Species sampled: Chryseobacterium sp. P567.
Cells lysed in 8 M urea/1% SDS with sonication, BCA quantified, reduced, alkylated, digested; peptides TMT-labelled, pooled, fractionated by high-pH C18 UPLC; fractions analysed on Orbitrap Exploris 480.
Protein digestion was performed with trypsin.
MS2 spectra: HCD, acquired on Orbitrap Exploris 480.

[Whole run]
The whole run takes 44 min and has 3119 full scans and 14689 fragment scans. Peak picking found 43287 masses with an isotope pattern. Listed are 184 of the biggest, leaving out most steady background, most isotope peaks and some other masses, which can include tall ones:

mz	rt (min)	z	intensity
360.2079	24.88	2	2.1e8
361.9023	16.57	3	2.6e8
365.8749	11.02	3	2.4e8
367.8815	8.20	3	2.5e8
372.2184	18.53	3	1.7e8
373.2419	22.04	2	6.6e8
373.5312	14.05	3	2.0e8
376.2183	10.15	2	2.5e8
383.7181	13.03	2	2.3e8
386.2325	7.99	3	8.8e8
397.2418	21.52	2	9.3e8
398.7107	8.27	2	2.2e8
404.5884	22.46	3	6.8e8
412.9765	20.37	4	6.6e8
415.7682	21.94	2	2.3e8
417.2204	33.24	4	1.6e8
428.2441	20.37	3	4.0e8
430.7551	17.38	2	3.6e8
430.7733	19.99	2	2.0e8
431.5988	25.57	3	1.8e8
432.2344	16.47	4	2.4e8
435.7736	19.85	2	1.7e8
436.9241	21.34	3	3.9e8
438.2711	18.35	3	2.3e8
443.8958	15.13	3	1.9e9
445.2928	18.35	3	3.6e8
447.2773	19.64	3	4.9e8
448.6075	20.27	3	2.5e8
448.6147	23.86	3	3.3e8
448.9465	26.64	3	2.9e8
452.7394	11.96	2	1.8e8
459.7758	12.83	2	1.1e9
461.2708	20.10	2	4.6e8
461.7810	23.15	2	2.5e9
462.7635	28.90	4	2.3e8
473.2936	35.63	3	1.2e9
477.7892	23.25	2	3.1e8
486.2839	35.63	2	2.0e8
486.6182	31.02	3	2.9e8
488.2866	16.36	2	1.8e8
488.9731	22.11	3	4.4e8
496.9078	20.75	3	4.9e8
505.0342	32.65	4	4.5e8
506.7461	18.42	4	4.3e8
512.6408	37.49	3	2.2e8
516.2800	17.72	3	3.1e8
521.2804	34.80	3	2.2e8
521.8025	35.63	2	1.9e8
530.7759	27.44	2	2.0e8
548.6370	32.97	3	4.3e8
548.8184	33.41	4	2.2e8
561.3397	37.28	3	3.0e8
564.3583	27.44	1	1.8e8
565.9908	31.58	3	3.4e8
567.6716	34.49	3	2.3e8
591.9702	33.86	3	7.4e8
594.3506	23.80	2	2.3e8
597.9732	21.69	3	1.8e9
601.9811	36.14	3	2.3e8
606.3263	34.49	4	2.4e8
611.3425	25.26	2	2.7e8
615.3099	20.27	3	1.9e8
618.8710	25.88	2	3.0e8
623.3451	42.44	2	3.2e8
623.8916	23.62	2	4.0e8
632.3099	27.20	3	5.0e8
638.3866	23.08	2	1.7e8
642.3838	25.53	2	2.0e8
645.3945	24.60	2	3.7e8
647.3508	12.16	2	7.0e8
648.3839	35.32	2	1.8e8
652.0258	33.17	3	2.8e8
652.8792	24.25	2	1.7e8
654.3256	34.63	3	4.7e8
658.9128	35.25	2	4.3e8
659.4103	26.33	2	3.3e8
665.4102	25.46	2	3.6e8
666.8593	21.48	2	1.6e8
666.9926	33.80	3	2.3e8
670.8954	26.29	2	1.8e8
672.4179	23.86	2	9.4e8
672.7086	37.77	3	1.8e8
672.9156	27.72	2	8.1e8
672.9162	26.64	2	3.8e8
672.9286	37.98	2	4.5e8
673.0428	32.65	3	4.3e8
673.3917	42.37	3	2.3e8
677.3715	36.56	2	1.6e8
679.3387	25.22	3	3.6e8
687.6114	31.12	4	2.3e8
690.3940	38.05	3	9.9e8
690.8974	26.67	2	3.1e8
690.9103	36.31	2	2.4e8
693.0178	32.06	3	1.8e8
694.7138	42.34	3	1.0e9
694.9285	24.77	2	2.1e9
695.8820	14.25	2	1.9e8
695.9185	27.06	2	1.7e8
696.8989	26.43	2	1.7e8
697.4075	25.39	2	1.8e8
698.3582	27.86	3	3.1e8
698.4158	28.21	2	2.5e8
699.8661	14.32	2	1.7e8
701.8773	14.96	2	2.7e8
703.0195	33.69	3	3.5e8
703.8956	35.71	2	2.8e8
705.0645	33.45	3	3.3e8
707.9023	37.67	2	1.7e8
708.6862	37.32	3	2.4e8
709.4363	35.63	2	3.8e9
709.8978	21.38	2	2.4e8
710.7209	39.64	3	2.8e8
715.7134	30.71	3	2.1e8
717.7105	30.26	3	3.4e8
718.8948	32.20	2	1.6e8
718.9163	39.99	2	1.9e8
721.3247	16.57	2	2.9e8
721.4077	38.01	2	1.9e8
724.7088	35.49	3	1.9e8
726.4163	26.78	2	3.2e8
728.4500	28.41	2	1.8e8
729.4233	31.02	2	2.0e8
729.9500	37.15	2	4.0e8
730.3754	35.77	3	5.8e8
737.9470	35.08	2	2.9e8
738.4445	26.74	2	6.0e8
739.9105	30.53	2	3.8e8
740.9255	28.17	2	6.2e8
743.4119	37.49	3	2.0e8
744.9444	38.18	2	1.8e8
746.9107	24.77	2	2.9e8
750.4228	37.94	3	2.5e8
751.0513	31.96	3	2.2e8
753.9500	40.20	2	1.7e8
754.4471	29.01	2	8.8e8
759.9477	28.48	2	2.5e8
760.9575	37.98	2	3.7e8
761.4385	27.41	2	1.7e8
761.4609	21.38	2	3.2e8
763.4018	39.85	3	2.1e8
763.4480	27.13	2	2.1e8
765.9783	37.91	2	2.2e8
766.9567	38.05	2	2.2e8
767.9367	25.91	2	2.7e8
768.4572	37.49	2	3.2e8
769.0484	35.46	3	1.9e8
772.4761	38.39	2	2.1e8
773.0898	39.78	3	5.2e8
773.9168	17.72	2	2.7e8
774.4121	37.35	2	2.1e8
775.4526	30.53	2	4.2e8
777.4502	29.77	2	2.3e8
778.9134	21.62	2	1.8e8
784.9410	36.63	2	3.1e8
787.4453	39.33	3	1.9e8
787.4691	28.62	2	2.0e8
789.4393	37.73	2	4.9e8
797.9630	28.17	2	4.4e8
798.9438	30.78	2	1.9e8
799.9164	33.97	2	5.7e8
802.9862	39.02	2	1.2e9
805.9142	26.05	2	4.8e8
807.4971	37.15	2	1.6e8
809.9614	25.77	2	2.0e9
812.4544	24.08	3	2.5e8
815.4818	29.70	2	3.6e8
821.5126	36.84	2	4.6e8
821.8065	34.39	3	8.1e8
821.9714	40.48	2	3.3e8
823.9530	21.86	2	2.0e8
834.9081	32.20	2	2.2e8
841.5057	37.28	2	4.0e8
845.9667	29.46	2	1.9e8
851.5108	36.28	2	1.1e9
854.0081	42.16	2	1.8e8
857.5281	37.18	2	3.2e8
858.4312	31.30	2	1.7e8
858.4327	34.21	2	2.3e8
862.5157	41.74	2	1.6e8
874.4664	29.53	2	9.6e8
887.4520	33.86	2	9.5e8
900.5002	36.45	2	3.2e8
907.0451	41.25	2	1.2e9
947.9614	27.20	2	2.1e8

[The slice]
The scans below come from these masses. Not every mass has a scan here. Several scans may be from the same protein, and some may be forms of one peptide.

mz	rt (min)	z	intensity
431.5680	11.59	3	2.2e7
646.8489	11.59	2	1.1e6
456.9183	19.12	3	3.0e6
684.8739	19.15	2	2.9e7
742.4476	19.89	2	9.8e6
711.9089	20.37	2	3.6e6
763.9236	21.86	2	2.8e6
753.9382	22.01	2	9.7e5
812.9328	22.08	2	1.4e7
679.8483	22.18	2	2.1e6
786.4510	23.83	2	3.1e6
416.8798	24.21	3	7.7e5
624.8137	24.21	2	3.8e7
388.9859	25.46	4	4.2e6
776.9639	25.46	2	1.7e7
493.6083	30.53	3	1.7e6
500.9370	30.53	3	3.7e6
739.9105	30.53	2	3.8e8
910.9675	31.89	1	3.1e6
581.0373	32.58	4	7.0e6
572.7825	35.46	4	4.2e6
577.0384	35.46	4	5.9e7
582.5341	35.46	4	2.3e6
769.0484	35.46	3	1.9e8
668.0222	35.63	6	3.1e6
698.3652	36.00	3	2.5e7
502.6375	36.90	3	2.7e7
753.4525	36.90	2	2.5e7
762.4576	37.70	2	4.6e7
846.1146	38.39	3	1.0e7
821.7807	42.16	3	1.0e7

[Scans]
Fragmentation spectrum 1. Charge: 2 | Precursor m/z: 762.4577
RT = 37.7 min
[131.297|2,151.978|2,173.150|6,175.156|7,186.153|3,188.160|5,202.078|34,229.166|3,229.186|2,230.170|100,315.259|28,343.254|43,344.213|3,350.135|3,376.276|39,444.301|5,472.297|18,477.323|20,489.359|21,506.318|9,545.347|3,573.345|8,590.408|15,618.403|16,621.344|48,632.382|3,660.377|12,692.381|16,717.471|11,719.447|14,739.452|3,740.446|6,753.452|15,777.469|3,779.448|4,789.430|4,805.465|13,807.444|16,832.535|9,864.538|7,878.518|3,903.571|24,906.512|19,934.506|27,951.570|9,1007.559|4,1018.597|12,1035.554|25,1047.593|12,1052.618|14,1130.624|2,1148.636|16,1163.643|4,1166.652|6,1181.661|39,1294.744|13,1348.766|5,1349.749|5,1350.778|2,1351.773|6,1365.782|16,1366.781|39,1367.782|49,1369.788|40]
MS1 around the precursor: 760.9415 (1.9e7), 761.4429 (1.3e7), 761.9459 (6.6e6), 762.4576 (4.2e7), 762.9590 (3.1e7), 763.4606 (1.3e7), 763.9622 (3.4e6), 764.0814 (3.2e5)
Explained peaks:
ion	m/z
y1 +K(+229.16)	376.276
y2 +L	489.359
y3 +E	618.403
y4 +V	717.471
y5 +F	864.538
y6 +S	951.570
y7 +T	1052.618
y8 +E	1181.661
b1 +(+229.16)-L	343.254
b2 +E	472.297
b3 +T	573.345
b4 +S	660.377
b5 +F	807.444
b6 +V	906.512
b7 +E	1035.554
b8 +L	1148.636
y8-H2O	1163.643
b5-H2O	789.430
b8-H2O	1130.624
a1	315.259
a2	444.301
a3	545.347
a4	632.382
a5	779.448
a6	878.518
a7	1007.559
p-H2O++	753.452
tag ion	230.170
ID: (+229.16)-LETSFVELK(+229.16) (confidence 0.99)
Protein: DNA repair protein RecN (EG352_14035, A0AAD0Z149, Chryseobacterium indologenes)

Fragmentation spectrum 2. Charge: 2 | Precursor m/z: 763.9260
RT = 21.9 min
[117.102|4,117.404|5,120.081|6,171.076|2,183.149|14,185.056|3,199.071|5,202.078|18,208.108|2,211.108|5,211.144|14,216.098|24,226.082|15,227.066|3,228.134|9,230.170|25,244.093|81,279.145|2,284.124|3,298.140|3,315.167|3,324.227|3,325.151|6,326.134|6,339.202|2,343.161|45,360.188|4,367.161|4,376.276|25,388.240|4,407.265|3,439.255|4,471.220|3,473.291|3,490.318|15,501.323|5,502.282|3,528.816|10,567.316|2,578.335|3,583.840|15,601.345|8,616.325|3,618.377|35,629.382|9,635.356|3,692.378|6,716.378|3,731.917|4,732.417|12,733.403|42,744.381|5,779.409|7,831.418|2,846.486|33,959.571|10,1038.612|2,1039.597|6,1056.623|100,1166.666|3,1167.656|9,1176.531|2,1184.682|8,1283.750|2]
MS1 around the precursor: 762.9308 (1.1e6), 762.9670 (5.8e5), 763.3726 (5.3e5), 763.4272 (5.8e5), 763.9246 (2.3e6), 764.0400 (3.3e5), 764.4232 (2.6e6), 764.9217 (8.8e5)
Explained peaks:
ion	m/z
y1 +K(+229.16)	376.276
y2 +N	490.318
y3 +Q	618.377
y4 +D	733.403
y5 +I	846.486
y6 +I	959.571
y7 +P	1056.623
y7++	528.816
y8 +Q	1184.682
y9 +V	1283.750
b2 +NE	244.093
b3 +V	343.161
b4 +Q	471.220
y2-NH3	473.291
y3-NH3	601.345
y4-NH3	716.378
y7-H2O	1038.612
y7-NH3	1039.597
y8-H2O	1166.666
y8-NH3	1167.656
y8-H2O++	583.840
b2-H2O	226.082
b2-NH3	227.066
b3-H2O	325.151
b3-NH3	326.134
a2	216.098
a3	315.167
internal PI-CO	183.149
internal PI	211.144
internal VQ	228.134
internal PII	324.227
internal QPI	339.202
internal PIID	439.255
internal PIIDQ	567.316
tag ion	230.170
ID: NEVQPIIDQNK(+229.16) (confidence 0.45); or NEVQPILDQNK(+229.16) (confidence 0.45)
These differ only by I and L, which have the same mass.
Protein: Adenylosuccinate lyase (EU348_03110, A0A411DIM8, Chryseobacterium indologenes)

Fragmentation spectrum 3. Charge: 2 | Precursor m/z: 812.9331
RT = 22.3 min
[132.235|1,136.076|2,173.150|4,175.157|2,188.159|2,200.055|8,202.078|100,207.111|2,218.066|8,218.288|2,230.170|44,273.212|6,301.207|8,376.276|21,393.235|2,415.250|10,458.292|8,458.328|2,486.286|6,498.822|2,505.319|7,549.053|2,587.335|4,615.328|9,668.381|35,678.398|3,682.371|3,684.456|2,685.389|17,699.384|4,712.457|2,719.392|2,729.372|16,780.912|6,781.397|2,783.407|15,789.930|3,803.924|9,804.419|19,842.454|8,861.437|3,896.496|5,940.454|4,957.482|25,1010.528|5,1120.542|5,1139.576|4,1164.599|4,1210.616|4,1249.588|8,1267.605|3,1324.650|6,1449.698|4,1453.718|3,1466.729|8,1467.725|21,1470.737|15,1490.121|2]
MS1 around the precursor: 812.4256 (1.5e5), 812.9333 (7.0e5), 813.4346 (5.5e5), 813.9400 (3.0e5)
Explained peaks:
ion	m/z
y1 +K(+229.16)	376.276
y2 +E	505.319
y3 +Y	668.381
y4 +D	783.407
y5 +I	896.496
y6 +N	1010.528
y7 +E	1139.576
y8 +A	1210.616
y9 +N	1324.650
b1 +(+229.16)-A	301.207
b2 +N	415.250
b3 +A	486.286
b4 +E	615.328
b5 +N	729.372
b6 +I	842.454
b7 +D	957.482
b8 +Y	1120.542
b9 +E	1249.588
b7-NH3	940.454
a1	273.212
a3	458.292
a4	587.335
p-H2O++	803.924
p-NH3++	804.419
Y immonium	136.076
tag ion	230.170
ID: (+229.16)-ANAENIDYEK(+229.16) (confidence 0.99)
Protein: Adenylosuccinate lyase (EU348_03110, A0A411DIM8, Chryseobacterium indologenes)

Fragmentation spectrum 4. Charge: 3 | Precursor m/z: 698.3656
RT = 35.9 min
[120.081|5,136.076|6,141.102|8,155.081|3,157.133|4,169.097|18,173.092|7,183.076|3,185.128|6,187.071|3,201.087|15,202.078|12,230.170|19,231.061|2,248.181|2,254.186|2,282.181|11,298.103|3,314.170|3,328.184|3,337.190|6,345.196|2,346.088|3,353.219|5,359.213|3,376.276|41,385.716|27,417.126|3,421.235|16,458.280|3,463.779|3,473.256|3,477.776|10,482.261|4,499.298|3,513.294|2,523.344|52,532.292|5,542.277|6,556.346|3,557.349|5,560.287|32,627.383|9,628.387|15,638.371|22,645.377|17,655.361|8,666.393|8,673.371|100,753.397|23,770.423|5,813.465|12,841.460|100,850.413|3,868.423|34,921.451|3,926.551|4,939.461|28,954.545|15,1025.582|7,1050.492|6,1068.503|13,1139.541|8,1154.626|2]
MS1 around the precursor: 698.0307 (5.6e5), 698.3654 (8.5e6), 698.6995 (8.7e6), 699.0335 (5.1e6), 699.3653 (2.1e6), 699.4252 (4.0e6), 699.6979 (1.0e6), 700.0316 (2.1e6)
Explained peaks:
ion	m/z
y1 +K(+229.16)	376.276
y2 +F	523.344
y3 +D	638.371
y4 +D	753.397
y5 +D	868.423
y6 +A	939.461
y7 +E	1068.503
y8 +A	1139.541
b1 +(+229.16)-E	359.213
b3 +GG	473.256
b4 +S	560.287
b5 +L	673.371
b6 +P	770.423
b7 +A	841.460
b8 +L	954.545
b9 +A	1025.582
b10 +E	1154.626
y5-H2O	850.413
y6-H2O	921.451
y7-H2O	1050.492
b4-H2O	542.277
b5-H2O	655.361
a4	532.292
a5	645.377
a7	813.465
a8	926.551
internal PA-CO	141.102
internal AL-CO	157.133
internal PA	169.097
internal AE-CO	173.092
internal AE-H2O	183.076
internal AL	185.128
internal AD	187.071
internal AE	201.087
internal DD	231.061
internal LPA	282.181
internal LAE	314.170
internal DDD	346.088
internal PALA	353.219
internal ADDD	417.126
internal PALAE	482.261
F immonium	120.081
tag ion	230.170
ID: (+229.16)-EGGSLPALAEADDDFK(+229.16) (confidence 0.99)
Protein: Aminotransferase class I and II (EU348_15475, A0A411DQ96, Chryseobacterium indologenes)

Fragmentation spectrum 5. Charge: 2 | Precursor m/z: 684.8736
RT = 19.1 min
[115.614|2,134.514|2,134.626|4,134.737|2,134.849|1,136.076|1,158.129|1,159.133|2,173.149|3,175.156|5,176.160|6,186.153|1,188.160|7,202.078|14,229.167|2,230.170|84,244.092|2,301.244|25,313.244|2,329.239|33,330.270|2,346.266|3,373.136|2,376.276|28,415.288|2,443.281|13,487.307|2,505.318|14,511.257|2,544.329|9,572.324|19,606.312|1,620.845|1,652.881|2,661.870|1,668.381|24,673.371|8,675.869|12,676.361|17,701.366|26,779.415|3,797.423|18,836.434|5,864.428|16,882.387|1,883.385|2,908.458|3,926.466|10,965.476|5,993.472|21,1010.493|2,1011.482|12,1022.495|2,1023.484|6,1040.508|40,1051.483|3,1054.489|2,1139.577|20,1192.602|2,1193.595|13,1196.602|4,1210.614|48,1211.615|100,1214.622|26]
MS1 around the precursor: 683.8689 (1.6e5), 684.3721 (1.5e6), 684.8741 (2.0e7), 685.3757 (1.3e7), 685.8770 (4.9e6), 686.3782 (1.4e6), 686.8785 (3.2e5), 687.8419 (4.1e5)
Explained peaks:
ion	m/z
y1 +K(+229.16)	376.276
y2 +E	505.318
y3 +Y	668.381
y4 +E	797.423
y5 +E	926.466
y6 +N	1040.508
b1 +(+229.16)-V	329.239
b2 +N	443.281
b3 +E	572.324
b4 +E	701.366
b5 +Y	864.428
b6 +E	993.472
y2-H2O	487.307
y4-H2O	779.415
y5-H2O	908.458
y6-H2O	1022.495
y6-NH3	1023.484
a1	301.244
a2	415.288
a3	544.329
a4	673.371
a5	836.434
a6	965.476
p-H2O++	675.869
p-NH3++	676.361
internal NE	244.092
internal NEE	373.136
Y immonium	136.076
tag ion	230.170
ID: (+229.16)-VNEEYEK(+229.16) (confidence 0.99)
Protein: Uncharacterized protein (EU348_06395, A0A411DKH6, Chryseobacterium indologenes)

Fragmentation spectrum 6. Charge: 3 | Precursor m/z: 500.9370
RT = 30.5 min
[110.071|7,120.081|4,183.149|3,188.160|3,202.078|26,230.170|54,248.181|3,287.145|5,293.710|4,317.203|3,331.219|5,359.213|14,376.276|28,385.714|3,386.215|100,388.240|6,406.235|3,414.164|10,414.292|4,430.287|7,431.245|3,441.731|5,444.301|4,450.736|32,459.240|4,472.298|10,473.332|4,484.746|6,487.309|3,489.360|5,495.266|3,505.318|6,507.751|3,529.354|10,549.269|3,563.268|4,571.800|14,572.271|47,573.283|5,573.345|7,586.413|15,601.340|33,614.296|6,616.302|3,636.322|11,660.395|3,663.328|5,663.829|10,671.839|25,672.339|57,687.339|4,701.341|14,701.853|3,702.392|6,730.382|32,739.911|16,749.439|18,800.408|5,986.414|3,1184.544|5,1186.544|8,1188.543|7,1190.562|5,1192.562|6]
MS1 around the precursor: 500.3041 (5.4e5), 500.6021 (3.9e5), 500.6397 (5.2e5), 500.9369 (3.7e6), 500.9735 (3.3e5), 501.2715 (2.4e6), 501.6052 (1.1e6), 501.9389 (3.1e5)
Explained peaks:
ion	m/z
y1 +K(+229.16)	376.276
y2 +E	505.318
y4 +PF	749.439
y5++ +E(+21.98)	450.736
y7++ +IE	571.800
b1 +(+229.16)-E	359.213
b2 +I	472.298
b3 +E	601.340
y2-H2O	487.309
y5-H2O++	441.731
a1	331.219
a2	444.301
a3	573.345
p-NH3+++	495.266
F immonium	120.081
tag ion	230.170
ID: (+229.16)-EIEEPFEK(+229.16) and a sodium ion in place of a proton (+21.982 Da), position not fixed by the fragments (confidence 0.90)
Protein: Adenylosuccinate lyase (EU348_03110, A0A411DIM8, Chryseobacterium indologenes)

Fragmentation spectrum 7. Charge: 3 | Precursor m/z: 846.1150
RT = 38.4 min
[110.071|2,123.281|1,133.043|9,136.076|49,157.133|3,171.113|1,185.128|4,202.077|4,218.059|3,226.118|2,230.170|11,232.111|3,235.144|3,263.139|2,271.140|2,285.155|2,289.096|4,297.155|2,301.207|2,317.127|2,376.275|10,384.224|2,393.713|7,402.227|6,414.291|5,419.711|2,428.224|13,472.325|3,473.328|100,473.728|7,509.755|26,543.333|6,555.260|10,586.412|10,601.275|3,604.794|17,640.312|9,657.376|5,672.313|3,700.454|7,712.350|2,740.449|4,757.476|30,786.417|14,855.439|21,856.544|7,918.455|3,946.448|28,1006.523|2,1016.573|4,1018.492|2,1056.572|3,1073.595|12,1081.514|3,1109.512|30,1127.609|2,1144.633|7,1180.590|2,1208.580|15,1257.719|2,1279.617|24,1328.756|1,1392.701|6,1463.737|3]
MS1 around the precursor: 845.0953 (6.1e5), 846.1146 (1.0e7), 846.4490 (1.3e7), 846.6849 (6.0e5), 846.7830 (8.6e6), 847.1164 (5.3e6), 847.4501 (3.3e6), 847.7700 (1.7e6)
Explained peaks:
ion	m/z
y1 +K(+229.16)	376.275
y2 +P	473.328
y3 +L	586.412
y4 +N	700.454
y5 +G	757.476
y6 +V	856.544
y7 +C(+57.02)	1016.573
y8 +G	1073.595
y9 +A	1144.633
y10 +I	1257.719
y11 +A	1328.756
b1 +(+229.16)-A	301.207
b2 +I	414.291
b3 +E	543.333
b4 +N	657.376
b5 +E	786.417
b6 +C(+57.02)	946.448
b7 +Y	1109.512
b8 +V	1208.580
b9 +A	1279.617
b10 +I	1392.701
b11 +A	1463.737
y5-NH3	740.449
y8-NH3	1056.572
y9-NH3	1127.609
a6	918.455
a7	1081.514
a8	1180.590
internal AI-CO	157.133
internal VA	171.113
internal AI	185.128
internal GC(+57.02)	218.059
internal YV-CO	235.144
internal YV	263.139
internal VGN	271.140
internal GNL	285.155
internal AGC(+57.02)	289.096
internal GC(+57.02)V	317.127
internal VGNL	384.224
C(cam) immonium	133.043
Y immonium	136.076
tag ion	230.170
ID: (+229.16)-AIENEC(+57.02)YVAIAGC(+57.02)VGNLPK(+229.16) (confidence 0.99)
Protein: GNAT family N-acetyltransferase (EG352_00190, A0AAD0YS47, Chryseobacterium indologenes)

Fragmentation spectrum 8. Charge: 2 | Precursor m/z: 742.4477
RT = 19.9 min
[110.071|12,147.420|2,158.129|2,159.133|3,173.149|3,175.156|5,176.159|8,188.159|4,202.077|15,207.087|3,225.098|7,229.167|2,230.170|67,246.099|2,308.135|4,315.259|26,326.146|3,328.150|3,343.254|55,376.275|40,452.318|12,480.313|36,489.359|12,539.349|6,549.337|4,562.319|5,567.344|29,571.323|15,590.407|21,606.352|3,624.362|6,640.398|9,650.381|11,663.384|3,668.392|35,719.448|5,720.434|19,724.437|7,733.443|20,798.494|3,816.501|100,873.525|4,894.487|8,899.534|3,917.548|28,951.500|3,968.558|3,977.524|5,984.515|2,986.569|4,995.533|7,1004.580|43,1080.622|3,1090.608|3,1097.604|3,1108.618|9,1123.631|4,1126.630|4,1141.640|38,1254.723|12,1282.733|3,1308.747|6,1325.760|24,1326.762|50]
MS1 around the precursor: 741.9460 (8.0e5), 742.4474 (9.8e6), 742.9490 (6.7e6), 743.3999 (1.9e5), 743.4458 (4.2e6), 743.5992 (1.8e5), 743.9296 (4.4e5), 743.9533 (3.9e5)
Explained peaks:
ion	m/z
y1 +K(+229.16)	376.275
y2 +I	489.359
y3 +T	590.407
y4 +E	719.448
y5 +P	816.501
y6 +T	917.548
y7 +S	1004.580
y8 +H	1141.640
y8++	571.323
b1 +(+229.16)-L	343.254
b2 +H	480.313
b3 +S	567.344
b4 +T	668.392
b6 +PE	894.487
b7 +T	995.533
b8 +I	1108.618
y5-H2O	798.494
y6-H2O	899.534
y7-H2O	986.569
y8-H2O	1123.631
y8-H2O++	562.319
b3-H2O	549.337
b4-H2O	650.381
b7-H2O	977.524
b8-H2O	1090.608
a1	315.259
a2	452.318
a3	539.349
a4	640.398
a8	1080.622
p-H2O++	733.443
internal HS-H2O	207.087
internal HS	225.098
internal HST-H2O	308.135
internal HST	326.146
internal TPE	328.150
H immonium	110.071
tag ion	230.170
ID: (+229.16)-LHSTPETIK(+229.16) (confidence 0.99)
Protein: Uroporphyrinogen decarboxylase (hemE, A0A0N0ZW07, Chryseobacterium indologenes)

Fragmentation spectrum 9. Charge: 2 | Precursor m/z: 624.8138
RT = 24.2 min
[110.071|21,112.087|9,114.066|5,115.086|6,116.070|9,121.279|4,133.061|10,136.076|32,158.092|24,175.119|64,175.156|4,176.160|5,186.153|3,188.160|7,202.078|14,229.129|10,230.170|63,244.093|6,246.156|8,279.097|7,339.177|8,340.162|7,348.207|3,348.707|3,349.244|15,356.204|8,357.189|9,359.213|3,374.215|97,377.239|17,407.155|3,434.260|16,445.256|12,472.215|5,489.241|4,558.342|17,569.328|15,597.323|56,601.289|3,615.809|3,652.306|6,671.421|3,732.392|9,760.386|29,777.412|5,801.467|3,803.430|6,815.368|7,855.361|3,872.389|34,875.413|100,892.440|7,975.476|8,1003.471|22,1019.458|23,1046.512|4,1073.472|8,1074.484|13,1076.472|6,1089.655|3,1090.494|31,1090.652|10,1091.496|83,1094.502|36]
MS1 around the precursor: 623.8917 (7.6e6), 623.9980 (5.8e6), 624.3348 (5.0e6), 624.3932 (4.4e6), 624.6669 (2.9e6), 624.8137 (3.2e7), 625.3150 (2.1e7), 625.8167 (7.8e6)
Explained peaks:
ion	m/z
y1 +R	175.119
y2 +A	246.156
y3 +Q	374.215
y4 +D	489.241
y5 +Y	652.306
y6 +Y	815.368
y7 +G	872.389
b1 +(+229.16)-F	377.239
b2 +G	434.260
b3 +Y	597.323
b4 +Y	760.386
b5 +D	875.413
b6 +Q	1003.471
y1-NH3	158.092
y2-NH3	229.129
y3-H2O	356.204
y3-NH3	357.189
y4-NH3	472.215
y7-NH3	855.361
a1	349.244
a3	569.328
a4	732.392
a6	975.476
p-H2O++	615.809
internal DQ	244.093
internal YD	279.097
internal YDQ	407.155
R-NH3 immonium	112.087
Y immonium	136.076
tag ion	230.170
ID: (+229.16)-FGYYDQAR (confidence 0.99)
Protein: Alpha-glucan family phosphorylase (glgP, A0A411DPW3, Chryseobacterium indologenes)

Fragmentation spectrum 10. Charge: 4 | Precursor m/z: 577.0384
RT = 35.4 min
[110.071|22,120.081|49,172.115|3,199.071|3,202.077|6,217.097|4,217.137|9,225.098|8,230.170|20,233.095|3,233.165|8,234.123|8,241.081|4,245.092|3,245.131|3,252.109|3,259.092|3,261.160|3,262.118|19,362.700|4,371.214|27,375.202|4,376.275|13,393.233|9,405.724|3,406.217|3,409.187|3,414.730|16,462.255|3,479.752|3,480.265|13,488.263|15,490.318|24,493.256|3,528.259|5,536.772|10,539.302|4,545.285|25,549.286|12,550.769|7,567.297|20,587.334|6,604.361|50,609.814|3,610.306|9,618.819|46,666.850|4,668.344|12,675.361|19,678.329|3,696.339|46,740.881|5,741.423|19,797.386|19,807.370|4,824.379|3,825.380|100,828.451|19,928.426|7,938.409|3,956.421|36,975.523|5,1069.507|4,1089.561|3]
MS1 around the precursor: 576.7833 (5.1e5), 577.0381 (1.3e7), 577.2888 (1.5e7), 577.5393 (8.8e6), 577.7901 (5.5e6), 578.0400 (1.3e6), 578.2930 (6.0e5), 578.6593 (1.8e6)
Explained peaks:
ion	m/z
y1 +K(+229.16)	376.275
y2 +N	490.318
y3 +N	604.361
y4 +H	741.423
y4++	371.214
y5 +S	828.451
y5++	414.730
y6 +F	975.523
y6++	488.263
y7 +N	1089.561
y7++	545.285
y8++ +F	618.819
y9++ +L	675.361
y10++ +M	740.881
b1 +(+229.16)-Y	393.233
b2 +S	480.265
b3 +S	567.297
b4 +E	696.339
b5 +E	825.380
b6 +M	956.421
b7 +L	1069.507
y3-NH3	587.334
y4-NH3++	362.700
y5-H2O++	405.724
y5-NH3++	406.217
y6-NH3++	479.752
y7-NH3++	536.772
y8-H2O++	609.814
y8-NH3++	610.306
y9-NH3++	666.850
b2-H2O	462.255
b3-H2O	549.286
b4-H2O	678.329
b5-H2O	807.370
b6-H2O	938.409
a3	539.302
a4	668.344
a5	797.386
a6	928.426
internal ML-CO	217.137
internal SH	225.098
internal LF-CO	233.165
internal FN-CO	234.123
internal EE-H2O	241.081
internal ML	245.131
internal HN	252.109
internal EE	259.092
internal LF	261.160
internal FN	262.118
internal LFN	375.202
internal FNF	409.187
H immonium	110.071
F immonium	120.081
tag ion	230.170
ID: (+229.16)-YSSEEMLFNFSHNNK(+229.16) (confidence 0.99)
Protein: Adenylosuccinate lyase (EU348_03110, A0A411DIM8, Chryseobacterium indologenes)

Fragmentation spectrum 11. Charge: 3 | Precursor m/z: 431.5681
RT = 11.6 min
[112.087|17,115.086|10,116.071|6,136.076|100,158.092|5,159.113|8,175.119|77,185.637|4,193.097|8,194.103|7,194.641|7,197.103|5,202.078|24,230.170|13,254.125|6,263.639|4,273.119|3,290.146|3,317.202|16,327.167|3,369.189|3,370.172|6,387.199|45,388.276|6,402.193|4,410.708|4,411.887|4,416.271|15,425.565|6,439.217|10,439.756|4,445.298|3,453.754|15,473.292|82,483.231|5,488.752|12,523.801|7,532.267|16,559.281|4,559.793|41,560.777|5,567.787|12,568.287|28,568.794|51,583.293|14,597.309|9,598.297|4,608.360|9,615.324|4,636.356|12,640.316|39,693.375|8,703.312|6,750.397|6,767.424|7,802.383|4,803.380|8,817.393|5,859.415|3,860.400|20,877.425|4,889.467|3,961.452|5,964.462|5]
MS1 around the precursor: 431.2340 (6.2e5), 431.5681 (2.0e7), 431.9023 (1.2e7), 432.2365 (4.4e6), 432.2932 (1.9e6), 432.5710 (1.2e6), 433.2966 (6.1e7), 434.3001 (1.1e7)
Explained peaks:
ion	m/z
y1 +R	175.119
y2 +D	290.146
y3 +P	387.199
y3++	194.103
y7++	410.708
y8 +G	877.425
y8++	439.217
y9++ +V	488.752
b1 +(+229.16)-S	317.202
b2 +V	416.271
b3 +G	473.292
b4 +Y	636.356
b5 +G	693.375
b6 +G	750.397
b7++ +R	453.754
b9++ +PD	559.793
y1-NH3	158.092
y2-NH3	273.119
y3-H2O	369.189
y3-NH3	370.172
y4-NH3++	263.639
y5-NH3	583.293
y6-NH3	640.316
y7-NH3	803.380
y7-NH3++	402.193
y8-H2O	859.415
y8-NH3	860.400
b7-NH3	889.467
a2	388.276
a3	445.298
a4	608.360
p-H2O+++	425.565
R-NH3 immonium	112.087
Y immonium	136.076
tag ion	230.170
ID: (+229.16)-SVGYGGRPDR (confidence 0.99)
Protein: Twin-arginine translocation signal domain-containing protein (EG352_22210, A0AAD0YWA5, Chryseobacterium indologenes)

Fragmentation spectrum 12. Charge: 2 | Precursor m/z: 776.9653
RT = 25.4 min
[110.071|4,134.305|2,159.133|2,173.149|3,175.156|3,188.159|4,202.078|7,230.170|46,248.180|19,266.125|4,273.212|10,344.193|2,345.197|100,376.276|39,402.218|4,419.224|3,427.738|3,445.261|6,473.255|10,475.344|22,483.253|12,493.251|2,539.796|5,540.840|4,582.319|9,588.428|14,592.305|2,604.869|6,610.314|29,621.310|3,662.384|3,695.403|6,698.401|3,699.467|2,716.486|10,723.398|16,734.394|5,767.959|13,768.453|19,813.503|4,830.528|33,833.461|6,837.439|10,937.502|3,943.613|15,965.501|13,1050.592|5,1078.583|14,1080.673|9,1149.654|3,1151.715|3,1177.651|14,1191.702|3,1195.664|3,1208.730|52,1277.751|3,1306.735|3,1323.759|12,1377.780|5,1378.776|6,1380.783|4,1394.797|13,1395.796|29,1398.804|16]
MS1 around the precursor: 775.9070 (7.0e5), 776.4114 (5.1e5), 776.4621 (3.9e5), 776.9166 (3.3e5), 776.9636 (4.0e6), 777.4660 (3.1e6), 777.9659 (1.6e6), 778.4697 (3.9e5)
Explained peaks:
ion	m/z
y1 +K(+229.16)	376.276
y2 +V	475.344
y3 +L	588.428
y4 +Q	716.486
y5 +N	830.528
y6 +I	943.613
y7 +H	1080.673
y7++	540.840
y8 +A	1151.715
y9 +G	1208.730
y9++	604.869
b1 +(+229.16)-N(+0.98)	345.197
b2 +G	402.218
b3 +A	473.255
b4 +H	610.314
b5 +I	723.398
b6 +N	837.439
b6++	419.224
b7 +Q	965.501
b7++	483.253
b8 +L	1078.583
b8++	539.796
b9 +V	1177.651
y5-NH3	813.503
y9-NH3	1191.702
b4-H2O	592.305
a3	445.261
a4	582.319
a5	695.403
a7	937.502
a8	1050.592
a9	1149.654
p-H2O++	767.959
p-NH3++	768.453
internal GAH	266.125
internal HINQ	493.251
H immonium	110.071
tag ion	230.170
ID: (+229.16)-N(+0.98)GAHINQLVK(+229.16) (confidence 0.99)
Protein: DUF5689 domain-containing protein (EU348_17615, A0A411DR90, Chryseobacterium indologenes)

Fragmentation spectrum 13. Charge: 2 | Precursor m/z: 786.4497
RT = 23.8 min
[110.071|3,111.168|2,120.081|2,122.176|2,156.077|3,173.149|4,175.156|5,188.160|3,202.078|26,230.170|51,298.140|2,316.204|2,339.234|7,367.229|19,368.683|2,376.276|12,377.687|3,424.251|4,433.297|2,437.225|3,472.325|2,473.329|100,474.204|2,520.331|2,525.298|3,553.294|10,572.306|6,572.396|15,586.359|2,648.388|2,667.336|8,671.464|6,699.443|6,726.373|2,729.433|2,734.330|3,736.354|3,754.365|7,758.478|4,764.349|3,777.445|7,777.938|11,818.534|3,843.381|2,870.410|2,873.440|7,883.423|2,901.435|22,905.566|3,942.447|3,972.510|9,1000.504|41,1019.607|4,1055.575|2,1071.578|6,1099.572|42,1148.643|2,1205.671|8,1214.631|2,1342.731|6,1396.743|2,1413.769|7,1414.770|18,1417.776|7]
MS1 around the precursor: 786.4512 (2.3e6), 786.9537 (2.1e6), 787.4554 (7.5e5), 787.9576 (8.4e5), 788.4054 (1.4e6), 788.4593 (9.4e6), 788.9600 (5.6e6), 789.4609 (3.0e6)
Explained peaks:
ion	m/z
y1 +K(+229.16)	376.276
y2 +P	473.329
y3 +V	572.396
y4 +V	671.464
y5 +F	818.534
y6 +S	905.566
y7 +N	1019.607
y8 +E	1148.643
y9 +G	1205.671
b1 +(+229.16)-H	367.229
b2 +G	424.251
b3 +E	553.294
b4 +N	667.336
b5 +S	754.365
b5++	377.687
b6 +F	901.435
b7 +V	1000.504
b8 +V	1099.572
b5-H2O	736.354
b5-H2O++	368.683
b6-H2O	883.423
a1	339.234
a3	525.298
a5	726.373
a6	873.440
a7	972.510
a8	1071.578
p-H2O++	777.445
p-NH3++	777.938
H immonium	110.071
F immonium	120.081
tag ion	230.170
ID: (+229.16)-HGENSFVVPK(+229.16) (confidence 0.99)
Protein: Alpha-glucan family phosphorylase (glgP, A0A411DPW3, Chryseobacterium indologenes)

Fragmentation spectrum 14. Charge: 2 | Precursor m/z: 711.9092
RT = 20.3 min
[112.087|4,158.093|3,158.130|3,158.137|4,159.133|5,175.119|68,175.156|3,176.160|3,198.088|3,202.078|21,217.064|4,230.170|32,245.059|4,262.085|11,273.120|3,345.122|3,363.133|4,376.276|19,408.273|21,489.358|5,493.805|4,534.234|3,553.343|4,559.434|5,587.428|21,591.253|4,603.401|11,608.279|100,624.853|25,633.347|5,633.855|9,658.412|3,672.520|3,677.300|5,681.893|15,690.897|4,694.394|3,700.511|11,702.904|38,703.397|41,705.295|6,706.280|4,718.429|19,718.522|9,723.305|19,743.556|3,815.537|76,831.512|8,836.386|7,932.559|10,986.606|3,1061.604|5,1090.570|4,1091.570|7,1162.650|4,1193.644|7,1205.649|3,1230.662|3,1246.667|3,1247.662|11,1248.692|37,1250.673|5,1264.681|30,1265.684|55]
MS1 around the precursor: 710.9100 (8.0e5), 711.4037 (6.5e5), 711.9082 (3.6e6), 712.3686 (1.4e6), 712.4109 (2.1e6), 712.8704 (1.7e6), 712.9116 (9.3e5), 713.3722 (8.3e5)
Explained peaks:
ion	m/z
y1 +R	175.119
y5	608.279
y6 +D	723.305
y7 +L	836.386
b1 +(+229.16)-K(+229.16)	587.428
b2 +L	700.511
b3 +D	815.537
b5 +GN	986.606
b5++	493.805
b7 +FD	1248.692
b7++	624.853
y1-NH3	158.093
y2-NH3	273.120
y4-NH3	534.234
y5-NH3	591.253
y6-H2O	705.295
y6-NH3	706.280
a1	559.434
a2	672.520
p-H2O++	702.904
p-NH3++	703.397
R-NH3 immonium	112.087
tag ion	230.170
ID: (+229.16)-K(+229.16)LDGNFDR (confidence 0.98)
Protein: UDP-3-O-(3-hydroxymyristoyl)glucosamine N-acyltransferase (EG352_10230, A0AAD0YSK0, Chryseobacterium indologenes)

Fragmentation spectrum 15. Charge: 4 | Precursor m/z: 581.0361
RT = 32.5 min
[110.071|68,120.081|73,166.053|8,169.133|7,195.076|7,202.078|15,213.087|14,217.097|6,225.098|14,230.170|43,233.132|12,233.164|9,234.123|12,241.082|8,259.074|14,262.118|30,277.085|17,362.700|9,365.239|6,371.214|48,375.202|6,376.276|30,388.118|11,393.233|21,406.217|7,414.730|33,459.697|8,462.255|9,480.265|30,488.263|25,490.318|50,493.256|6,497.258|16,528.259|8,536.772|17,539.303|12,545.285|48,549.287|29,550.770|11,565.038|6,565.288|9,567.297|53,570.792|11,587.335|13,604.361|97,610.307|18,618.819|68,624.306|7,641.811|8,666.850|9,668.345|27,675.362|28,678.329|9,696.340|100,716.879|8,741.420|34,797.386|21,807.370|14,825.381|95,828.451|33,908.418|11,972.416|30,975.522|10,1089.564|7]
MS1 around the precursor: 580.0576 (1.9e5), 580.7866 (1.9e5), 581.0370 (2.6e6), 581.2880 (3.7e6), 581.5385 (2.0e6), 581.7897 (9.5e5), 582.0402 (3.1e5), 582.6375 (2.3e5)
Relative to scan 10, this peptide measures about 15.99 Da heavier. The peaks in common include scan 10's y5, y5++, y6, y6++, y7, y7++, y8++ and y9++. Shifted by that mass: scan 10's b6 to 972.416.
Explained peaks:
ion	m/z
y1 +K(+229.16)	376.276
y2 +N	490.318
y3 +N	604.361
y4 +H	741.420
y4++	371.214
y5 +S	828.451
y5++	414.730
y6 +F	975.522
y6++	488.263
y7 +N	1089.564
y7++	545.285
y8++ +F	618.819
y9++ +L	675.362
b1 +(+229.16)-Y	393.233
b2 +S	480.265
b3 +S	567.297
b4 +E	696.340
b5 +E	825.381
b6 +M(+15.99)	972.416
y3-NH3	587.335
y4-NH3++	362.700
y5-NH3++	406.217
y7-NH3++	536.772
y8-NH3++	610.307
y9-NH3++	666.850
b2-H2O	462.255
b3-H2O	549.287
b4-H2O	678.329
b5-H2O	807.370
b6-CH4SO	908.418
a1	365.239
a3	539.303
a4	668.345
a5	797.386
p-CH4SO++++	565.038
internal SH	225.098
internal FN-CO	234.123
internal EM(+15.99)-H2O	259.074
internal FN	262.118
internal EM(+15.99)	277.085
internal LFN	375.202
H immonium	110.071
F immonium	120.081
tag ion	230.170
p-CH4SO++++ isotope	565.288
ID: (+229.16)-YSSEEM(+15.99)LFNFSHNNK(+229.16) (confidence 0.99)
Protein: Adenylosuccinate lyase (EU348_03110, A0A411DIM8, Chryseobacterium indologenes)

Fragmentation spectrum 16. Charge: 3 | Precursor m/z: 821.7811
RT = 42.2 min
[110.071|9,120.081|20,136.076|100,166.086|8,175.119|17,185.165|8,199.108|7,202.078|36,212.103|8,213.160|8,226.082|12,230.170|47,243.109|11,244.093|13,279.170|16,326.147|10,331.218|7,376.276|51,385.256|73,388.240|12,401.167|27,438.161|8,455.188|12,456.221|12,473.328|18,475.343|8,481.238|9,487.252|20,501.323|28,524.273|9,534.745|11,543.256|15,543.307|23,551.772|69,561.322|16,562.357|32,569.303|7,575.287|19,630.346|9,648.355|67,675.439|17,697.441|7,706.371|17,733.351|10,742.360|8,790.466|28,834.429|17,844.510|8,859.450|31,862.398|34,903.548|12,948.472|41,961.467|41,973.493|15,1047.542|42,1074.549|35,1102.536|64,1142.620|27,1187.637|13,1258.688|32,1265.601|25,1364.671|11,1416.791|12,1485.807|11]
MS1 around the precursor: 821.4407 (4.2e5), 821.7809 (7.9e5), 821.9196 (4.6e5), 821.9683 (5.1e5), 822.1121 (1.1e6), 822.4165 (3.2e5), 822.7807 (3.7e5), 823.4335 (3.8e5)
Explained peaks:
ion	m/z
y1 +K(+229.16)	376.276
y2 +W	562.357
y3 +L	675.439
y4 +N(+0.98)	790.466
y5 +I	903.548
y10	1416.791
b3 +(+229.16)-AQN	543.307
b4 +Y	706.371
b5 +Q	834.429
b6 +N	948.472
b7 +V	1047.542
internal PTSD	401.167
Y immonium	136.076
tag ion	230.170
ID: (+229.16)-AQNYQNVPTSDLIN(+0.98)LWK(+229.16) (confidence 0.99)
Protein: DinB family protein (EU348_11860, A0A411DN97, Chryseobacterium indologenes)

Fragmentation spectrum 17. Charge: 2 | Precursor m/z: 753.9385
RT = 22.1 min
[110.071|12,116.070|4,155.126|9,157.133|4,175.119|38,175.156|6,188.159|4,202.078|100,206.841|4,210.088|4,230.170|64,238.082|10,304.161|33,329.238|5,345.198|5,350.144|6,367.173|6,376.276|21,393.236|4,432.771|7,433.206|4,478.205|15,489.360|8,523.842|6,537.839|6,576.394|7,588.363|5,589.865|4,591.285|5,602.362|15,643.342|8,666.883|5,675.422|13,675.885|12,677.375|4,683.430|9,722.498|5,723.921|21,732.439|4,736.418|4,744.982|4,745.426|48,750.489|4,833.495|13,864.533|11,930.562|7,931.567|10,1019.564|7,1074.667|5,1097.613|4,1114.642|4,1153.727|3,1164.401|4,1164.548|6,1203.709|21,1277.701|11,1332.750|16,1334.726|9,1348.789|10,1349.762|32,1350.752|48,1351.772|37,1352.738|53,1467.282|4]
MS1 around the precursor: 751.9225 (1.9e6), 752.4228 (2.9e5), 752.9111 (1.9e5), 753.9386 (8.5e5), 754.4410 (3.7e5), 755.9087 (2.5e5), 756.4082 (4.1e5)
Explained peaks:
ion	m/z
y1 +R	175.119
y2 +E	304.161
y3 +E	433.206
y5 +PL	643.342
y7 +K(+229.16)N	1114.642
b1 +(+229.16)-Y	393.236
b2 +K(+229.16)	750.489
b3 +N	864.533
b5 +PL	1074.667
b5++	537.839
b6 +E	1203.709
b6++	602.362
b7 +E	1332.750
b7++	666.883
y7-NH3	1097.613
a2	722.498
p-NH3++	745.426
tag ion	230.170
ID: (+229.16)-YK(+229.16)NPLEER (confidence 0.99)
Protein: Adenylosuccinate lyase (EU348_03110, A0A411DIM8, Chryseobacterium indologenes)

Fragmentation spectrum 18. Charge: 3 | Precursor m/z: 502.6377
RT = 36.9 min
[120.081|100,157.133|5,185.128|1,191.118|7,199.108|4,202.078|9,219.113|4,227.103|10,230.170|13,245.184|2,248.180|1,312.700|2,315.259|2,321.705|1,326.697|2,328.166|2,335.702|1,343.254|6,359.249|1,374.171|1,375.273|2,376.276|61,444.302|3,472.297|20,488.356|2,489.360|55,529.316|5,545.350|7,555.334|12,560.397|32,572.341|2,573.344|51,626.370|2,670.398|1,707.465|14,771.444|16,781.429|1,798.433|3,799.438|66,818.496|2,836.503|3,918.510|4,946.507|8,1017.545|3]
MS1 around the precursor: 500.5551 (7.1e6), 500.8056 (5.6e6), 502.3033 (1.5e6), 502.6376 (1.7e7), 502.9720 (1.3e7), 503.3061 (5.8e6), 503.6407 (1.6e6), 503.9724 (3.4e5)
Explained peaks:
ion	m/z
y1 +K(+229.16)	376.276
y2 +L	489.360
y2++	245.184
y3 +A	560.397
y4 +F	707.465
y5 +E	836.503
b1 +(+229.16)-L	343.254
b2 +E	472.297
b3 +T	573.344
b4 +P	670.398
b5 +E	799.438
b6 +F	946.507
b7 +A	1017.545
y1-NH3	359.249
y5-H2O	818.496
b3-H2O	555.334
b5-H2O	781.429
a1	315.259
a2	444.302
a3	545.350
a5	771.444
a6	918.510
internal AL-CO	157.133
internal AL	185.128
internal FA-CO	191.118
internal TP	199.108
internal FA	219.113
internal PE	227.103
internal PEF	374.171
F immonium	120.081
tag ion	230.170
ID: (+229.16)-LETPEFALK(+229.16) (confidence 0.99)
Protein: Twin-arginine translocation signal domain-containing protein (EG352_22210, A0AAD0YWA5, Chryseobacterium indologenes)

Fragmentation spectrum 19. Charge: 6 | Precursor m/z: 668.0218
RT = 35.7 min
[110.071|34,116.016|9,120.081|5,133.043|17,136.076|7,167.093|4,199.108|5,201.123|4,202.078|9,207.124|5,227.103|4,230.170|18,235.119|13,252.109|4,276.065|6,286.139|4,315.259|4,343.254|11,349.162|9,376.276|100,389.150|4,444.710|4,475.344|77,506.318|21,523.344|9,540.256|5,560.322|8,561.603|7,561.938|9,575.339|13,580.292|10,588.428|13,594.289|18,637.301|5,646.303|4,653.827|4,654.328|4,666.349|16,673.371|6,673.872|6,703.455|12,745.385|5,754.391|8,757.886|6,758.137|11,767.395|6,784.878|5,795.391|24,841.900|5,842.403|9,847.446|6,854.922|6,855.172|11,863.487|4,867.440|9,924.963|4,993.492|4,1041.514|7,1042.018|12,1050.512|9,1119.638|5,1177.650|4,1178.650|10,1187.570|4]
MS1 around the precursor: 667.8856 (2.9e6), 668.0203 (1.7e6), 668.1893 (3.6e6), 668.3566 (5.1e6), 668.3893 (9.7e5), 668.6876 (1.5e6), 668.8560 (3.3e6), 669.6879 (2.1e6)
Explained peaks:
ion	m/z
y1 +K(+229.16)	376.276
y2 +V	475.344
y3 +L	588.428
y4 +D	703.455
y5 +C(+57.02)	863.487
b1 +(+229.16)-L	343.254
b2 +Y	506.318
b3 +C(+57.02)	666.349
b4 +E	795.391
b6 +PT	993.492
b7 +G	1050.512
b8 +H	1187.570
b8++	594.289
b11++ +FPH	784.878
b12++ +N	841.900
b12+++	561.603
a1	315.259
a4	767.395
internal PT	199.108
internal PH-CO	207.124
internal EP	227.103
internal PH	235.119
internal HN	252.109
internal C(+57.02)D	276.065
internal LGD	286.139
internal PHN	349.162
internal DIC(+57.02)	389.150
internal PTGHF	540.256
H immonium	110.071
F immonium	120.081
C(cam) immonium	133.043
Y immonium	136.076
tag ion	230.170
b12+++ isotope	561.938
b12++ isotope	842.403
ID: (+229.16)-LYC(+57.02)EPTGHFPHNPEPLK(+229.16)EHLGDIC(+57.02)DLVK(+229.16) (confidence 0.99)
Protein: Phosphoglucosamine mutase (AOB46_14050, A0A0N0ZUZ3, Chryseobacterium indologenes)

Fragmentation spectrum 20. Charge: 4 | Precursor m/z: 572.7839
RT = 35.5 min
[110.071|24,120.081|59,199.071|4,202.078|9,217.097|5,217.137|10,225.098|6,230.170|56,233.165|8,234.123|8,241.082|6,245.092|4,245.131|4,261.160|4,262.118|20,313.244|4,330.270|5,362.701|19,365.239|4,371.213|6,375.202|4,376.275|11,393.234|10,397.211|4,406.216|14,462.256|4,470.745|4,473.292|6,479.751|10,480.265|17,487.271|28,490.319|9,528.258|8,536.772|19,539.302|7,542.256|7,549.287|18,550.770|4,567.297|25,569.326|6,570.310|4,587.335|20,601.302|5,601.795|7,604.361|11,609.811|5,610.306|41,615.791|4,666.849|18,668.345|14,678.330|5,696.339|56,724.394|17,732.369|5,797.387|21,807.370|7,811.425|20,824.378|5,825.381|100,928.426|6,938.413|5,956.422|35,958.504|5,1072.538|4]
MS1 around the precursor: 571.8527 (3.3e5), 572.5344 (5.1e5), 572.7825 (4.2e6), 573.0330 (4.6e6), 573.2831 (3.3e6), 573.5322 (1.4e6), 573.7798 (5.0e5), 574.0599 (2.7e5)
Explained peaks: -
ID: unidentified

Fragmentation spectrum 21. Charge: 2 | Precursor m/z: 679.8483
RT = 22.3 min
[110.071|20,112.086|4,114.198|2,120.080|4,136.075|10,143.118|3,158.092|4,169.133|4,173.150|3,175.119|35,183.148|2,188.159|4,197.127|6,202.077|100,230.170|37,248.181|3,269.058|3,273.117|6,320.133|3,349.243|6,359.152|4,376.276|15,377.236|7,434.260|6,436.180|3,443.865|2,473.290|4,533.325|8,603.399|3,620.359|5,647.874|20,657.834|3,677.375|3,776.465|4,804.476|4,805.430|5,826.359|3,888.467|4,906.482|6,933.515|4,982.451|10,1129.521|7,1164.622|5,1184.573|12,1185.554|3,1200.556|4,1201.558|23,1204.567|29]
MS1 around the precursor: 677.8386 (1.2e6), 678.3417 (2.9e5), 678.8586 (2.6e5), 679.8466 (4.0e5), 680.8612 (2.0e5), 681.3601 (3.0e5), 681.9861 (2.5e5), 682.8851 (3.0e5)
Explained peaks:
ion	m/z
y1 +R	175.119
y7	826.359
y9 +GV	982.451
b1 +(+229.16)-F	377.236
b2 +G	434.260
b3 +V	533.325
b4 +S	620.359
b5 +G	677.375
b6 +Q	805.430
b7 +T	906.482
b9 +YD	1184.573
y1-NH3	158.092
y2-NH3	273.117
y3-NH3	436.180
b7-H2O	888.467
a1	349.243
R-NH3 immonium	112.086
F immonium	120.080
Y immonium	136.075
tag ion	230.170
ID: (+229.16)-FGVSGQTYDR (confidence 0.99)
Protein: Adenylosuccinate lyase (EU348_03110, A0A411DIM8, Chryseobacterium indologenes)

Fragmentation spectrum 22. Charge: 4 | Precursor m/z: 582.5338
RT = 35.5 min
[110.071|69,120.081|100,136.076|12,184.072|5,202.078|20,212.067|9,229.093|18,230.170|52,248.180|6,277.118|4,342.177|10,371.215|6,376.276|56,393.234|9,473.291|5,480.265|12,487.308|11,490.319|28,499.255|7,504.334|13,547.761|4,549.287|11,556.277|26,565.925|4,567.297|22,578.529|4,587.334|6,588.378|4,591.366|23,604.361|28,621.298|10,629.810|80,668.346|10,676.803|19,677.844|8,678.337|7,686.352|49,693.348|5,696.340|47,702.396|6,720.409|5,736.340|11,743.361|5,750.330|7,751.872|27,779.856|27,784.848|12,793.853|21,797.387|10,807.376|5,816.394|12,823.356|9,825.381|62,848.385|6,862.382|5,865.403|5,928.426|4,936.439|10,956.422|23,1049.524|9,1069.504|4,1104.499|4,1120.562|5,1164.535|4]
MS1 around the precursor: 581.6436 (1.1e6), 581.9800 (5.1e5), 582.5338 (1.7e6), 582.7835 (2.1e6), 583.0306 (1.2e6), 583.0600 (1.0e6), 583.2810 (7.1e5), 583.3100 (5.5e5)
Explained peaks: -
ID: no reliable match

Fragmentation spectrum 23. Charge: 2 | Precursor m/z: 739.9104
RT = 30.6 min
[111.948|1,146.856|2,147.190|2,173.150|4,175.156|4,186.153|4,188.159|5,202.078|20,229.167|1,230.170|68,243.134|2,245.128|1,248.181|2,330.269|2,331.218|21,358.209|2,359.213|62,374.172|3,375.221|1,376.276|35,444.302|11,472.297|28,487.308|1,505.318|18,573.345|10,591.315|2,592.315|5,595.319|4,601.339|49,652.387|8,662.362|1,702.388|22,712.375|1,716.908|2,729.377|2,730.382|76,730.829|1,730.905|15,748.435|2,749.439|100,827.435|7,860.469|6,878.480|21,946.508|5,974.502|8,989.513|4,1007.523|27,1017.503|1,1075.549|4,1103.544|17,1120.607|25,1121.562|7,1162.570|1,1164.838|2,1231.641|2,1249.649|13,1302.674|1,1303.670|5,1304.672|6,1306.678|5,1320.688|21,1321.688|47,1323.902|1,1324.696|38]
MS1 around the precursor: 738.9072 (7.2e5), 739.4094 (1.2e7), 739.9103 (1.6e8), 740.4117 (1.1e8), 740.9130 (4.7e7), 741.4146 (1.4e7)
Against scan 6, the neutral mass is about 21.98 Da lighter. The peaks in common include scan 6's b1, b2, b3, y1, y2 and y4.
Explained peaks:
ion	m/z
y1 +K(+229.16)	376.276
y2 +E	505.318
y3 +F	652.387
y4 +P	749.439
y4++	375.221
y5 +E	878.480
y6 +E	1007.523
y7 +I	1120.607
b1 +(+229.16)-E	359.213
b2 +I	472.297
b3 +E	601.339
b4 +E	730.382
b5 +P	827.435
b6 +F	974.502
b7 +E	1103.544
y2-H2O	487.308
y5-H2O	860.469
y6-H2O	989.513
b4-H2O	712.375
a1	331.218
a2	444.302
a3	573.345
a4	702.388
a6	946.508
a7	1075.549
p-H2O++	730.905
internal IE	243.134
internal PF	245.128
internal EPF	374.172
tag ion	230.170
ID: (+229.16)-EIEEPFEK(+229.16) (confidence 0.99)
Protein: Adenylosuccinate lyase (EU348_03110, A0A411DIM8, Chryseobacterium indologenes)

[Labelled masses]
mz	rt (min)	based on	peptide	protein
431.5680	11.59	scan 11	(+229.16)-SVGYGGRPDR	Twin-arginine translocation signal domain-containing protein (A0AAD0YWA5)
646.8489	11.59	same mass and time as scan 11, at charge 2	(+229.16)-SVGYGGRPDR	Twin-arginine translocation signal domain-containing protein (A0AAD0YWA5)
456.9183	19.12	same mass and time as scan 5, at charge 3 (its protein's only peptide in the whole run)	(+229.16)-VNEEYEK(+229.16)	Uncharacterized protein (A0A411DKH6) (rests on one peptide)
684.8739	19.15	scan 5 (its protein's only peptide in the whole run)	(+229.16)-VNEEYEK(+229.16)	Uncharacterized protein (A0A411DKH6) (rests on one peptide)
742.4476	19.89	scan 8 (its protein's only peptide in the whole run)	(+229.16)-LHSTPETIK(+229.16)	hemE (rests on one peptide)
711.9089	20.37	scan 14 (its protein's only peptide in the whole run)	(+229.16)-K(+229.16)LDGNFDR	UDP-3-O-(3-hydroxymyristoyl)glucosamine N-acyltransferase (A0AAD0YSK0) (rests on one peptide)
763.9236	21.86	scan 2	NEVQPIIDQNK(+229.16) (I or L uncertain)	Adenylosuccinate lyase (A0A411DIM8)
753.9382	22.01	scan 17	(+229.16)-YK(+229.16)NPLEER	Adenylosuccinate lyase (A0A411DIM8)
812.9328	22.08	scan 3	(+229.16)-ANAENIDYEK(+229.16)	Adenylosuccinate lyase (A0A411DIM8)
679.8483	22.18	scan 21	(+229.16)-FGVSGQTYDR	Adenylosuccinate lyase (A0A411DIM8)
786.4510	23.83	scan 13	(+229.16)-HGENSFVVPK(+229.16)	glgP
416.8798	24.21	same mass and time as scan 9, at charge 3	(+229.16)-FGYYDQAR	glgP
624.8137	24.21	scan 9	(+229.16)-FGYYDQAR	glgP
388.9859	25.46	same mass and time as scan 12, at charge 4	(+229.16)-N(+0.98)GAHINQLVK(+229.16)	DUF5689 domain-containing protein (A0A411DR90)
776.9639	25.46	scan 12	(+229.16)-N(+0.98)GAHINQLVK(+229.16)	DUF5689 domain-containing protein (A0A411DR90)
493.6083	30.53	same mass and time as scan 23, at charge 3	(+229.16)-EIEEPFEK(+229.16)	Adenylosuccinate lyase (A0A411DIM8)
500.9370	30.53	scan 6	(+229.16)-EIEEPFEK(+229.16) and a sodium ion in place of a proton (+21.982 Da), position not fixed by the fragments	Adenylosuccinate lyase (A0A411DIM8)
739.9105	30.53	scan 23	(+229.16)-EIEEPFEK(+229.16)	Adenylosuccinate lyase (A0A411DIM8)
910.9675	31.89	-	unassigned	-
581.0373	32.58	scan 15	(+229.16)-YSSEEM(+15.99)LFNFSHNNK(+229.16)	Adenylosuccinate lyase (A0A411DIM8)
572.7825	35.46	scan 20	unassigned	-
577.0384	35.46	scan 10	(+229.16)-YSSEEMLFNFSHNNK(+229.16)	Adenylosuccinate lyase (A0A411DIM8)
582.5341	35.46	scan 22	unassigned	-
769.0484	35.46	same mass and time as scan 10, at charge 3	(+229.16)-YSSEEMLFNFSHNNK(+229.16)	Adenylosuccinate lyase (A0A411DIM8)
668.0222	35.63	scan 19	(+229.16)-LYC(+57.02)EPTGHFPHNPEPLK(+229.16)EHLGDIC(+57.02)DLVK(+229.16)	Phosphoglucosamine mutase (A0A0N0ZUZ3)
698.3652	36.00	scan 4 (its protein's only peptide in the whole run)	(+229.16)-EGGSLPALAEADDDFK(+229.16)	Aminotransferase class I and II (A0A411DQ96) (rests on one peptide)
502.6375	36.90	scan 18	(+229.16)-LETPEFALK(+229.16)	Twin-arginine translocation signal domain-containing protein (A0AAD0YWA5)
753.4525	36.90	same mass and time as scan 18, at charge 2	(+229.16)-LETPEFALK(+229.16)	Twin-arginine translocation signal domain-containing protein (A0AAD0YWA5)
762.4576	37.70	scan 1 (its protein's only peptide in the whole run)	(+229.16)-LETSFVELK(+229.16)	DNA repair protein RecN (A0AAD0Z149) (rests on one peptide)
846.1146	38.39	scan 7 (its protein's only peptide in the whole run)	(+229.16)-AIENEC(+57.02)YVAIAGC(+57.02)VGNLPK(+229.16)	GNAT family N-acetyltransferase (A0AAD0YS47) (rests on one peptide)
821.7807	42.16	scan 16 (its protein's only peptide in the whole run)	(+229.16)-AQNYQNVPTSDLIN(+0.98)LWK(+229.16)	DinB family protein (A0A411DN97) (rests on one peptide)

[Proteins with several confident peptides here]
- Scans 2, 3, 6, 10, 15, 17, 21 and 23: 6 peptides of Adenylosuccinate lyase (EU348_03110, A0A411DIM8, Chryseobacterium indologenes). These scans cover residues 4-26, 58-67, 227-236, 268-275 and 454-464 of its 475 residues.
- Scans 9 and 13: 2 peptides of Alpha-glucan family phosphorylase (glgP, A0A411DPW3, Chryseobacterium indologenes). These scans cover residues 67-74 and 474-483 of its 554 residues.
- Scans 11 and 18: 2 peptides of Twin-arginine translocation signal domain-containing protein (EG352_22210, A0AAD0YWA5, Chryseobacterium indologenes). These scans cover residues 86-95 and 323-331 of its 331 residues.